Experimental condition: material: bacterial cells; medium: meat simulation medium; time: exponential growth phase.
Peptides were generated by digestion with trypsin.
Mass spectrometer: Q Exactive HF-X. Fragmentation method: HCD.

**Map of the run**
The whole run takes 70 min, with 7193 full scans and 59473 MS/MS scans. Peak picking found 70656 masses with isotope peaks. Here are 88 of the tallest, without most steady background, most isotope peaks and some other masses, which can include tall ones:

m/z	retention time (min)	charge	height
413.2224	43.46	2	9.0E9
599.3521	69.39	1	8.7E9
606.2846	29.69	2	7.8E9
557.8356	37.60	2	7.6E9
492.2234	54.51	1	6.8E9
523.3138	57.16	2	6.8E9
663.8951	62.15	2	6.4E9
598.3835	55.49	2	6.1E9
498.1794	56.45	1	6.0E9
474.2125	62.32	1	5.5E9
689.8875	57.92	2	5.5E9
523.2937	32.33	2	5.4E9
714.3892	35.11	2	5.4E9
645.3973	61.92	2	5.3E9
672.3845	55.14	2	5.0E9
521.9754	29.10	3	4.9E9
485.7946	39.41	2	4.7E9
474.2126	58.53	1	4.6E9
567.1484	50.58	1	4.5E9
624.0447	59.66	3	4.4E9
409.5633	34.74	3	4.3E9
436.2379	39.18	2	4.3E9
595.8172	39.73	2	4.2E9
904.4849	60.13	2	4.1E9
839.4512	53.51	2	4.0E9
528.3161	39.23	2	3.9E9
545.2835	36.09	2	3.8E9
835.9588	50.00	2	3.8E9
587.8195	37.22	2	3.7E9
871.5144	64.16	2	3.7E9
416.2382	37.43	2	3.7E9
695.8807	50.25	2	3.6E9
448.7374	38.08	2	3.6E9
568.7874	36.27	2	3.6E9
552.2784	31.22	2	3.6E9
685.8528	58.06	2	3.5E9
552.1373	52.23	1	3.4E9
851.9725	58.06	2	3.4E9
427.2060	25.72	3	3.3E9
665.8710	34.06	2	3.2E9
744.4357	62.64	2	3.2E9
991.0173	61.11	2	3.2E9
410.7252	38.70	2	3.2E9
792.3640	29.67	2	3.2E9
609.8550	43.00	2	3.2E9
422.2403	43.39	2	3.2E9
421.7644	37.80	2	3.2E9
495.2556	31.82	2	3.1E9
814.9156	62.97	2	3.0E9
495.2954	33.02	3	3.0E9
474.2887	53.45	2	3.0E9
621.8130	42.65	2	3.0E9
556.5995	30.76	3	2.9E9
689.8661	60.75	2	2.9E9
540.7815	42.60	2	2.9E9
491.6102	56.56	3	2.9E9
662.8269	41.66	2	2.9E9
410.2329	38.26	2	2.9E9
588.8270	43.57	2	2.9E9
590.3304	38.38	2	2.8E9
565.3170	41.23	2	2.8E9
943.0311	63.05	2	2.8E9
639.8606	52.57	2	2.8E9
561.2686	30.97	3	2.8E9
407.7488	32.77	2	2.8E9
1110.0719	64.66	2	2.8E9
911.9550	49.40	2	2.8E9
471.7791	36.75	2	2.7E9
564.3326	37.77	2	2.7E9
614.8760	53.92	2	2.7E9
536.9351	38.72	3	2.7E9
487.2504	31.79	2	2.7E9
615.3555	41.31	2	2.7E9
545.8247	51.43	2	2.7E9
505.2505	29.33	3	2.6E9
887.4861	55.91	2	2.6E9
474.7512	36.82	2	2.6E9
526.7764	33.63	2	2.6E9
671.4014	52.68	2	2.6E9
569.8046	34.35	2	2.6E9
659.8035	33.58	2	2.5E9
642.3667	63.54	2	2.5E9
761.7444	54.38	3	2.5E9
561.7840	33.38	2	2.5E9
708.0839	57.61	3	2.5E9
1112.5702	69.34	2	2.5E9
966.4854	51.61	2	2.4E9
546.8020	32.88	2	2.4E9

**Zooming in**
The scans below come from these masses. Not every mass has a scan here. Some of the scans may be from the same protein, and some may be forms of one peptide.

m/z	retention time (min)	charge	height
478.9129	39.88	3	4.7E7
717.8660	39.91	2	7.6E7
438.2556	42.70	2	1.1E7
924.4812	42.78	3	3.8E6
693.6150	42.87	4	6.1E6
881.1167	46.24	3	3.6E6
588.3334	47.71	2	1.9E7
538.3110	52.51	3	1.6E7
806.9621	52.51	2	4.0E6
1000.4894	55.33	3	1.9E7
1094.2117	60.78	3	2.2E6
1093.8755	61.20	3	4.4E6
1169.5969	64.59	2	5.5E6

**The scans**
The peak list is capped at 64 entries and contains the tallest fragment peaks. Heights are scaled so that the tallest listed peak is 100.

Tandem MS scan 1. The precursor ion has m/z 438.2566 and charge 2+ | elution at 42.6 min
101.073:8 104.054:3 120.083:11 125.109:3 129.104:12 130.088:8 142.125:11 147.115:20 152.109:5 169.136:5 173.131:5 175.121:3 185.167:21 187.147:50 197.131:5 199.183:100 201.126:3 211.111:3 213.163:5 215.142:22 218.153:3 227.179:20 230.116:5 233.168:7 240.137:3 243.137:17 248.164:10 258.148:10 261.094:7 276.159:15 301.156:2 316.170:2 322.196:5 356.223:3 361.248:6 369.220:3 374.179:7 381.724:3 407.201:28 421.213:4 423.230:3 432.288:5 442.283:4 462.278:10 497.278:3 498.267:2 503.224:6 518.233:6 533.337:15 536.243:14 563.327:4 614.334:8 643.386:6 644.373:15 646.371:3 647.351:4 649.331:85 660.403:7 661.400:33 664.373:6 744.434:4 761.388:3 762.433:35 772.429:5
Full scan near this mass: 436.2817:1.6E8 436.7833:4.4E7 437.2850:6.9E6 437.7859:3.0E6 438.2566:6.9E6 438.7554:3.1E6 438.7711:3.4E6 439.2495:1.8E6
Potential peptides: {"LILEMEK": "98%"}
Protein: Multifunctional 2',3'-cyclic-nucleotide 2'-phosphodiesterase/5'-nucleotidase/3'-nucleotidase (CKN69_05335, A0A7Z8G507)
Peak annotations: 104.054 [imm. M], 129.104 [y1-H2O], 130.088 [y1-NH3], 147.115 [y1], 199.183 [a2], 215.142 [int. LE-CO], 227.179 [b2], 243.137 [int. LE], 258.148 [y2-H2O], 261.094 [int. EM], 276.159 [y2], 356.223 [int. ILE], 374.179 [int. LEM], 407.201 [y3], 503.224 [int. LEME], 518.233 [y4-H2O], 536.243 [y4], 649.331 [y5]

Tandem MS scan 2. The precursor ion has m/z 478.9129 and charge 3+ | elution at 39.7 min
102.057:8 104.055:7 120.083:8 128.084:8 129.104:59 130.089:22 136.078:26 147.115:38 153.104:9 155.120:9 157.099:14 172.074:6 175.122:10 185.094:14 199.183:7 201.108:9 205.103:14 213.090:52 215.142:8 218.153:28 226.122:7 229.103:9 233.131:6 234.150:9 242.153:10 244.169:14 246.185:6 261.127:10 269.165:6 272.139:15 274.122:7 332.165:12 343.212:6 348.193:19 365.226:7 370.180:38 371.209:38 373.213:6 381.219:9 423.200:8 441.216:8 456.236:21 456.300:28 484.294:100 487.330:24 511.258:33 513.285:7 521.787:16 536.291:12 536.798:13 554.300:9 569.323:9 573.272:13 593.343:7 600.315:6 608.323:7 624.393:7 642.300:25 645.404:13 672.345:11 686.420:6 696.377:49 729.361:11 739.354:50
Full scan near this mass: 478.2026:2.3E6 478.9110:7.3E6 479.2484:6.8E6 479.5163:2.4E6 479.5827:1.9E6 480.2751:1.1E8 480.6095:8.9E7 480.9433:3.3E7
Potential peptides: {"RDVLPDPMYNSK": "99%"}
Protein: Small ribosomal subunit protein uS7 (rpsG, A0A2R7ZTN1)
Peak annotations: 104.055 [imm. M], 129.104 [y1-H2O], 130.089 [y1-NH3], 136.078 [imm. Y], 147.115 [y1], 185.094 [int. PD-CO], 201.108 [int. PM-CO], 213.090 [int. PD], 229.103 [int. PM], 234.150 [y2], 272.139 [b2], 343.212 [a3], 348.193 [y3], 370.180 [y6²⁺], 371.209 [b3], 456.300 [a4], 484.294 [b4], 511.258 [y4], 642.300 [y5], 696.377 [b6], 739.354 [y6]

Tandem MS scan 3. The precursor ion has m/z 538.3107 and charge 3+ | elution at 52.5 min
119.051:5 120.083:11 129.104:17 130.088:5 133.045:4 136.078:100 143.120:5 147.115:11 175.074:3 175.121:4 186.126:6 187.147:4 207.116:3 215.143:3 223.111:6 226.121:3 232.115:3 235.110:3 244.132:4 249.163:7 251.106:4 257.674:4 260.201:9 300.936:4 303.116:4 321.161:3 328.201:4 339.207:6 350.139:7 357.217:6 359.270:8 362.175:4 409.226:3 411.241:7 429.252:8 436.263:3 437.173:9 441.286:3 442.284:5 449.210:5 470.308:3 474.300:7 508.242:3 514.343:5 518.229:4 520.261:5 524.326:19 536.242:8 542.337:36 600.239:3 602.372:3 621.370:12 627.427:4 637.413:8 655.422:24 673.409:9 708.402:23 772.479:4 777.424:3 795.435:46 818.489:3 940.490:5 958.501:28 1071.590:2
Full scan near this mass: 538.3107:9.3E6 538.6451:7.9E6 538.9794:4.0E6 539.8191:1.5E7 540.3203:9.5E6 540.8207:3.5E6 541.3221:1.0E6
Potential peptides: {"GKAATILYSSFDVIK": "99%"}
Protein: Small ribosomal subunit protein uS7 (rpsG, A0A2R7ZTN1)
Peak annotations: 120.083 [imm. F], 129.104 [y1-H2O], 130.088 [y1-NH3], 136.078 [imm. Y], 147.115 [y1], 175.074 [int. SS], 186.126 [b2], 187.147 [int. TI-CO], 207.116 [int. SF-CO], 215.143 [int. TI], 223.111 [int. YS-CO], 226.121 [int. AAT-H2O], 235.110 [int. SF], 244.132 [int. AAT], 251.106 [int. YS], 260.201 [y2], 328.201 [b4], 350.139 [int. SFD], 357.217 [int. AATI], 359.270 [y3], 362.175 [int. FDV], 411.241 [b5-H2O], 429.252 [b5], 437.173 [int. SSFD], 449.210 [int. SFDV], 474.300 [y4], 514.343 [a6], 524.326 [b6-H2O], 542.337 [b6], 621.370 [y5], 627.427 [a7], 637.413 [b7-H2O], 655.422 [b7], 708.402 [y6], 777.424 [y7-H2O], 795.435 [y7], 818.489 [b8], 940.490 [y8-H2O], 958.501 [y8], 1071.590 [y9]

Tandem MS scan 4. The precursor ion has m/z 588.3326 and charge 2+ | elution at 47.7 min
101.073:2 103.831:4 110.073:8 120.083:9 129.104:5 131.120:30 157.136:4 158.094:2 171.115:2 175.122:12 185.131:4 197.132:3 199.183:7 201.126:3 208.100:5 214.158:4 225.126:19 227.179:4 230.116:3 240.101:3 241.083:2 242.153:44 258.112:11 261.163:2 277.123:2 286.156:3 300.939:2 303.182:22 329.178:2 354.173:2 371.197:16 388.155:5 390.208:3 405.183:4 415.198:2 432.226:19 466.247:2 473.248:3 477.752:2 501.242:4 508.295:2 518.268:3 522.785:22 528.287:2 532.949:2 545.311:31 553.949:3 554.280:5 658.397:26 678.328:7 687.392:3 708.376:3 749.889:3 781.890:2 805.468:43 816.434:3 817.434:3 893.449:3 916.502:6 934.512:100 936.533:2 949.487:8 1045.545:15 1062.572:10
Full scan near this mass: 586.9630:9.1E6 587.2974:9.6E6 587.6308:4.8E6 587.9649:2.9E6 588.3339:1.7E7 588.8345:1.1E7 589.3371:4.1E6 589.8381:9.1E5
Potential peptides: {"IQEFLLEQR": "99%"}
Protein: Multifunctional 2',3'-cyclic-nucleotide 2'-phosphodiesterase/5'-nucleotidase/3'-nucleotidase (CKN69_05335, A0A7Z8G507)
Peak annotations: 101.073 [imm. Q], 120.083 [imm. F], 158.094 [y1-NH3], 175.122 [y1], 199.183 [int. LL-CO], 214.158 [a2], 225.126 [b2-NH3], 227.179 [int. LL], 230.116 [int. QE-CO], 240.101 [int. QE-H2O], 242.153 [b2], 258.112 [int. QE], 261.163 [int. FL], 277.123 [int. EF], 286.156 [y2-NH3], 303.182 [y2], 354.173 [b3-NH3], 371.197 [b3], 390.208 [int. EFL], 405.183 [int. QEF], 415.198 [y3-NH3], 432.226 [y3], 501.242 [b4-NH3], 518.268 [b4], 522.785 [y8-H2O²⁺], 528.287 [y4-NH3], 545.311 [y4], 658.397 [y5], 805.468 [y6], 916.502 [y7-H2O], 934.512 [y7], 1045.545 [y8-NH3], 1062.572 [y8]

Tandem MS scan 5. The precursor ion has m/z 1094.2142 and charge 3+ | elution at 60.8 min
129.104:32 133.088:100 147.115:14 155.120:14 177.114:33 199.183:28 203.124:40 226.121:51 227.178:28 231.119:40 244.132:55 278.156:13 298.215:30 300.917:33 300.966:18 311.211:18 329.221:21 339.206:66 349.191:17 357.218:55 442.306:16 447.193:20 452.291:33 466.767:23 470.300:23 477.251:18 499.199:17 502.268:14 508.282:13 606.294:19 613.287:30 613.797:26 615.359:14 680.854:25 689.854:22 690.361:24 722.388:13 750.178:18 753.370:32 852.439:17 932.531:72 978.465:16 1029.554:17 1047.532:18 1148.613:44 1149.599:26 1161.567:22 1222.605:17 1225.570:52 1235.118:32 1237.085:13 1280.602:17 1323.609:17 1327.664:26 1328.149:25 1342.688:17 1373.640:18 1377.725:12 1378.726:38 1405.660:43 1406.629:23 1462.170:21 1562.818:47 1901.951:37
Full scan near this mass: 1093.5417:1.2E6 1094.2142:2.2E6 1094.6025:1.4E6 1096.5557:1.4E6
Potential peptides: {"AATILYSSFDVIKEQTGN[Deamidated]DPM[Oxidation]EVFEQAMK selected as M+1": "60%", "AATILYSSFDVIKEQ[Deamidated]TGNDPM[Oxidation]EVFEQAMK selected as M+1": "20%", "AATILYSSFDVIKEQTGNDPM[Oxidation]EVFEQAMK selected as M+2": "10%"}
Protein: Small ribosomal subunit protein uS7 (rpsG, A0A2R7ZTN1)
Peak annotations (top candidate): 129.104 [y1-H2O], 147.115 [y1], 226.121 [b3-H2O], 244.132 [b3], 278.156 [y2], 329.221 [a4], 339.206 [b4-H2O], 349.191 [y3], 357.218 [b4], 442.306 [a5], 452.291 [b5-H2O], 470.300 [b5], 477.251 [y4], 606.294 [y5], 613.287 [y10²⁺], 615.359 [b6-H2O], 753.370 [y6], 852.439 [y7], 1161.567 [y10-CH4SO], 1225.570 [y10], 1237.085 [y21²⁺], 1280.602 [y22²⁺], 1373.640 [y24-CH4SO²⁺], 1405.660 [y24²⁺], 1462.170 [y25²⁺]

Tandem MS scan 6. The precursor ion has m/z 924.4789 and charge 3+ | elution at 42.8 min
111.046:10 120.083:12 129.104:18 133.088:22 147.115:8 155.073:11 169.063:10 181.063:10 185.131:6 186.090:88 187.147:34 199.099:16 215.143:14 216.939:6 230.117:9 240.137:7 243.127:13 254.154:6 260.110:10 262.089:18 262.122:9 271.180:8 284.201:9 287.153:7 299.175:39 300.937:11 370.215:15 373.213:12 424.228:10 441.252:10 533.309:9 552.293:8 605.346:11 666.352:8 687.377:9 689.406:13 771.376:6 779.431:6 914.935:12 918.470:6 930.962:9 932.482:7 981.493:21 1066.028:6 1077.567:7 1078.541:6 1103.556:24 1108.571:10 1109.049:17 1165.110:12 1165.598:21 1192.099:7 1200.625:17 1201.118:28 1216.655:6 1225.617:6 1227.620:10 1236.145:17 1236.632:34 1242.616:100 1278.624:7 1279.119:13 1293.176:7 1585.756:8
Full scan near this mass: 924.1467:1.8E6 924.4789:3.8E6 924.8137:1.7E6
Potential peptides: {"ANIAALN[Deamidated]QIHYDGATIGNNEGVGNSKK selected as M+1": "70%", "ANIAALNQ[Deamidated]IHYDGATIGNNEGVGNSKK selected as M+1": "20%"}
Protein: Multifunctional 2',3'-cyclic-nucleotide 2'-phosphodiesterase/5'-nucleotidase/3'-nucleotidase (CKN69_05335, A0A7Z8G507)
Peak annotations (top candidate): 129.104 [y1-H2O], 147.115 [y1], 169.063 [b2-NH3], 186.090 [b2], 230.117 [int. GAT], 271.180 [a3], 299.175 [b3], 370.215 [b4], 424.228 [b5-NH3], 441.252 [b5], 533.309 [y5], 552.293 [y11²⁺], 689.406 [y7], 918.470 [prec-NH3³⁺], 930.962 [y18²⁺], 932.482 [y9], 1103.556 [y11], 1109.049 [y21²⁺], 1165.598 [y22²⁺], 1192.099 [y23-H2O²⁺], 1201.118 [y23²⁺], 1216.655 [y12], 1227.620 [y24-H2O²⁺], 1236.632 [y24²⁺], 1293.176 [y25²⁺]

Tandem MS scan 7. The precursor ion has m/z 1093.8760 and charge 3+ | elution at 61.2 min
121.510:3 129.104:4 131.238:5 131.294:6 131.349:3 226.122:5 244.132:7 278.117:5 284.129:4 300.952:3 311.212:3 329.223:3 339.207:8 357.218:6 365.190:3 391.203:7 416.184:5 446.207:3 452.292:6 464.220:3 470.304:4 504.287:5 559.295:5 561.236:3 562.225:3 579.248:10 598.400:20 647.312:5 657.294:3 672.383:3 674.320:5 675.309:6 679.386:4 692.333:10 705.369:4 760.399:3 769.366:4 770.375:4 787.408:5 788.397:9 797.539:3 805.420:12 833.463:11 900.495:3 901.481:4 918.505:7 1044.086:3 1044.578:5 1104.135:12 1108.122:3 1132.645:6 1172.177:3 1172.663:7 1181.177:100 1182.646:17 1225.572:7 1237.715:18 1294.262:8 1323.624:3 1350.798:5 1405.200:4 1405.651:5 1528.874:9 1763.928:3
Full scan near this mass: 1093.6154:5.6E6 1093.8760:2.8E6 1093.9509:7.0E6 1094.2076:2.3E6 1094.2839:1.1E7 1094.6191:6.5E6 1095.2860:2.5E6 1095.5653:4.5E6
Potential peptides: {"AATILYSSFDVIKEQTGNDPMEVFEQAM[Oxidation]K selected as M+1": "85%"}
Protein: Small ribosomal subunit protein uS7 (rpsG, A0A2R7ZTN1)
Peak annotations: 129.104 [y1-H2O], 226.122 [b3-H2O], 244.132 [b3], 329.223 [a4], 339.207 [b4-H2O], 357.218 [b4], 365.190 [y3], 452.292 [b5-H2O], 470.304 [b5], 705.369 [y6-CH4SO], 769.366 [y6], 770.375 [y6+i], 1225.572 [y10], 1323.624 [y23²⁺]

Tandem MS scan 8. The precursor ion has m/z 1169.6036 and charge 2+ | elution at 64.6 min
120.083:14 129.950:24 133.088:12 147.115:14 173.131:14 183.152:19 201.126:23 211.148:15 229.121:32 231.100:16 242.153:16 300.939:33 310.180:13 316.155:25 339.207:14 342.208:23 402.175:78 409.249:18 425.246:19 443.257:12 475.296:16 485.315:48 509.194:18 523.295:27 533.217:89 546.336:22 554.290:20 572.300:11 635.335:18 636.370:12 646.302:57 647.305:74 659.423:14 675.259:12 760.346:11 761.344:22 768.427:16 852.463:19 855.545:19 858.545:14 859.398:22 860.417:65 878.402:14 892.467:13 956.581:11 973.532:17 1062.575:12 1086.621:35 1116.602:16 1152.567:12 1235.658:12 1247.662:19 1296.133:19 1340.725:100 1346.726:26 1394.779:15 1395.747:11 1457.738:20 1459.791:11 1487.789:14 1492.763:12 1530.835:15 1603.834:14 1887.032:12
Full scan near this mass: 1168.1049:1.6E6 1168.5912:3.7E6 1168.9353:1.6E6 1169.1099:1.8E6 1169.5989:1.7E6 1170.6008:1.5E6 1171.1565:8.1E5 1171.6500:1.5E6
Potential peptides: {"DLLTEYDFPGDDTPVIAGSALK selected as M+1": "90%"}
Protein: Elongation factor Tu (tuf, A0A2R7ZTT3)
Peak annotations: 120.083 [imm. F], 147.115 [y1], 201.126 [a2], 229.121 [b2], 242.153 [int. IAG], 342.208 [b3], 425.246 [b4-H2O], 443.257 [b4], 475.296 [y5], 509.194 [int. TEYD], 546.336 [y6], 554.290 [b5-H2O], 572.300 [b5], 659.423 [y7], 855.545 [y9], 956.581 [y10], 1340.725 [y14], 1487.789 [y15]

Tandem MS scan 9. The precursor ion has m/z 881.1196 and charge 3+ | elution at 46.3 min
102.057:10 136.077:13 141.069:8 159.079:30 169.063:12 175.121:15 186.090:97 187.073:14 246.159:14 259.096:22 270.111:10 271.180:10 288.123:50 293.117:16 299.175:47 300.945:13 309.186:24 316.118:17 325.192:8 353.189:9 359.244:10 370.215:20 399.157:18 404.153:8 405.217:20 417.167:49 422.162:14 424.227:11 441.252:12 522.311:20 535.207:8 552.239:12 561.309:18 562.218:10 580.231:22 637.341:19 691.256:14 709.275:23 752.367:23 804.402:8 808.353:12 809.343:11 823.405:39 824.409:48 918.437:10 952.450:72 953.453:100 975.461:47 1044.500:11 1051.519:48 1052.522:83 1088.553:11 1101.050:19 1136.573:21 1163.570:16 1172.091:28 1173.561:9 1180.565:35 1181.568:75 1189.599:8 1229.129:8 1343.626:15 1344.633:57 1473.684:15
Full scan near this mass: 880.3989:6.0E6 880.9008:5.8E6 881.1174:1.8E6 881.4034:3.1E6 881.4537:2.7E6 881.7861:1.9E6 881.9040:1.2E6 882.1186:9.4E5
Potential peptides: {"ANIAALNQIHYDGATIGNNEGVGNSK": "90%"}
Protein: Multifunctional 2',3'-cyclic-nucleotide 2'-phosphodiesterase/5'-nucleotidase/3'-nucleotidase (CKN69_05335, A0A7Z8G507)
Peak annotations: 102.057 [imm. E], 136.077 [imm. Y], 169.063 [b2-NH3], 186.090 [b2], 271.180 [a3], 299.175 [b3], 353.189 [b4-NH3], 370.215 [b4], 405.217 [y4], 424.227 [b5-NH3], 441.252 [b5], 561.309 [y6], 804.402 [y8], 918.437 [y9], 975.461 [y10], 1044.500 [y20²⁺], 1088.553 [y11], 1101.050 [y21²⁺], 1136.573 [y22²⁺], 1163.570 [y23-NH3²⁺], 1172.091 [y23²⁺], 1189.599 [y12]
Probably mixed in: TGEEYEVEADDYLAR (2+, m/z 880.40): 159.079 [b2], 175.121 [y1], 246.159 [y2], 288.123 [b3], 359.244 [y3], 417.167 [b4], 522.311 [y4], 580.231 [b5], 637.341 [y5], 709.275 [b6], 752.367 [y6], 808.353 [b7], 823.405 [y7], 952.450 [y8], 1051.519 [y9], 1180.565 [y10], 1343.626 [y11]

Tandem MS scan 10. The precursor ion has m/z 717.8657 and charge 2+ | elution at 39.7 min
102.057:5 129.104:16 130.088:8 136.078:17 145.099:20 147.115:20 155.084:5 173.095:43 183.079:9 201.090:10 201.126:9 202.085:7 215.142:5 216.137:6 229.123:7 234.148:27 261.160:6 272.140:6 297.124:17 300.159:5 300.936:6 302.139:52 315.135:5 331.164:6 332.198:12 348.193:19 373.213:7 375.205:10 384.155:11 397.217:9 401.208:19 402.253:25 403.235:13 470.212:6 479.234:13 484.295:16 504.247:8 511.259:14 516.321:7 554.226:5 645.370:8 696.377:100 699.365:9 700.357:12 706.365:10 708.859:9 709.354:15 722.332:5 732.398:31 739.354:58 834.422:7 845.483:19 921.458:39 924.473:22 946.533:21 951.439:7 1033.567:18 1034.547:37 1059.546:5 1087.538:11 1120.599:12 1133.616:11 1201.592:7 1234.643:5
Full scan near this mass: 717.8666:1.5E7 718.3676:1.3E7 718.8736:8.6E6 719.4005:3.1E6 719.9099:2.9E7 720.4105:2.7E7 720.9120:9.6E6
Same neutral mass as scan 2, at another charge and at about the same time. The peaks in common include that scan's b2, b4, b6, y1, y2, y3, y4 and y6.
Potential peptides: {"RDVLPDPMYNSK": "99%"}
Protein: Small ribosomal subunit protein uS7 (rpsG, A0A2R7ZTN1)
Peak annotations: 129.104 [y1-H2O], 130.088 [y1-NH3], 136.078 [imm. Y], 147.115 [y1], 216.137 [y2-H2O], 234.148 [y2], 272.140 [b2], 331.164 [y3-NH3], 348.193 [y3], 397.217 [b7²⁺], 484.295 [b4], 511.259 [y4], 696.377 [b6], 708.859 [prec-H2O²⁺], 709.354 [prec-NH3²⁺], 722.332 [y6-NH3], 739.354 [y6], 924.473 [b8], 951.439 [y8], 1059.546 [a9], 1087.538 [b9], 1201.592 [b10]
Probably mixed in: EANSSTLSELAGQK (2+, m/z 717.87): 201.090 [b2], 315.135 [b3], 332.198 [y3], 403.235 [y4], 516.321 [y5], 645.370 [y6], 732.398 [y7], 845.483 [y8], 946.533 [y9], 1033.567 [y10], 1120.599 [y11], 1234.643 [y12]

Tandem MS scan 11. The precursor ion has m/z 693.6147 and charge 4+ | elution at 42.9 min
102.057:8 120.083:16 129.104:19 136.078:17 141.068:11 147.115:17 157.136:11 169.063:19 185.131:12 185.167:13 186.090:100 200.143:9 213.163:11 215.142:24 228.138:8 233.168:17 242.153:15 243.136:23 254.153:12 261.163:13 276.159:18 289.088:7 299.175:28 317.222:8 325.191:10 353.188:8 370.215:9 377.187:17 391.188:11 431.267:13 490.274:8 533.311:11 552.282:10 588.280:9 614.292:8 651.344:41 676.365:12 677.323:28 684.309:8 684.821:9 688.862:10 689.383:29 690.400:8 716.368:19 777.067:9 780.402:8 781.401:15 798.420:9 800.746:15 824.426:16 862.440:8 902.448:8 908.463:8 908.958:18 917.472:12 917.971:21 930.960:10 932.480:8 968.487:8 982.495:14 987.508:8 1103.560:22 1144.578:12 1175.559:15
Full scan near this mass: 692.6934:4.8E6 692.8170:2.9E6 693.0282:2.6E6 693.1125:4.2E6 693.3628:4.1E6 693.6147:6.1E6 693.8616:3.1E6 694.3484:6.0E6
Potential peptides: {"ANIAALNQIHYDGATIGNNEGVGNSKK selected as M+2": "85%"}
Protein: Multifunctional 2',3'-cyclic-nucleotide 2'-phosphodiesterase/5'-nucleotidase/3'-nucleotidase (CKN69_05335, A0A7Z8G507)
Peak annotations: 102.057 [imm. E], 129.104 [y1-H2O], 136.078 [imm. Y], 147.115 [y1], 169.063 [b2-NH3], 186.090 [b2], 299.175 [b3], 353.188 [b4-NH3], 370.215 [b4], 533.311 [y5], 552.282 [y11²⁺], 688.862 [prec-NH3⁴⁺], 777.067 [y22³⁺], 800.746 [y23³⁺], 824.426 [y24³⁺], 930.960 [y18²⁺], 987.508 [y19²⁺], 1103.560 [y11]

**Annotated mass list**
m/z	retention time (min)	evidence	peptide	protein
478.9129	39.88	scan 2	RDVLPDPMYNSK	rpsG
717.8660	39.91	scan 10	RDVLPDPMYNSK	rpsG
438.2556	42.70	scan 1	LILEMEK	Multifunctional 2',3'-cyclic-nucleotide 2'-phosphodiesterase/5'-nucleotidase/3'-nucleotidase (A0A7Z8G507)
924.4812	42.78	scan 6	ANIAALN[Deamidated]QIHYDGATIGNNEGVGNSKK selected as M+1 (uncertain)	Multifunctional 2',3'-cyclic-nucleotide 2'-phosphodiesterase/5'-nucleotidase/3'-nucleotidase (A0A7Z8G507)
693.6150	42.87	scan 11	ANIAALNQIHYDGATIGNNEGVGNSKK selected as M+2	Multifunctional 2',3'-cyclic-nucleotide 2'-phosphodiesterase/5'-nucleotidase/3'-nucleotidase (A0A7Z8G507)
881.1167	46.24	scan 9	ANIAALNQIHYDGATIGNNEGVGNSK	Multifunctional 2',3'-cyclic-nucleotide 2'-phosphodiesterase/5'-nucleotidase/3'-nucleotidase (A0A7Z8G507)
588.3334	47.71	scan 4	IQEFLLEQR	Multifunctional 2',3'-cyclic-nucleotide 2'-phosphodiesterase/5'-nucleotidase/3'-nucleotidase (A0A7Z8G507)
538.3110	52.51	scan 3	GKAATILYSSFDVIK	rpsG
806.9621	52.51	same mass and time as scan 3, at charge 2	GKAATILYSSFDVIK	rpsG
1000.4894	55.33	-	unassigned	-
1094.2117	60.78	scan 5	AATILYSSFDVIKEQTGN[Deamidated]DPM[Oxidation]EVFEQAMK selected as M+1 (uncertain)	rpsG
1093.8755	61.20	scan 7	AATILYSSFDVIKEQTGNDPMEVFEQAM[Oxidation]K selected as M+1	rpsG
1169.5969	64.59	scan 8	DLLTEYDFPGDDTPVIAGSALK selected as M+1	tuf

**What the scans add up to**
- Scans 1, 4, 6, 9 and 11: 4 peptides of Multifunctional 2',3'-cyclic-nucleotide 2'-phosphodiesterase/5'-nucleotidase/3'-nucleotidase (CKN69_05335, A0A7Z8G507). These scans cover residues 22-30, 63-89 and 357-363 of its 459 residues.
- Scans 2, 3, 5, 7 and 10: 3 peptides of Small ribosomal subunit protein uS7 (rpsG, A0A2R7ZTN1). These scans cover residues 10-21 and 37-67 of its 156 residues.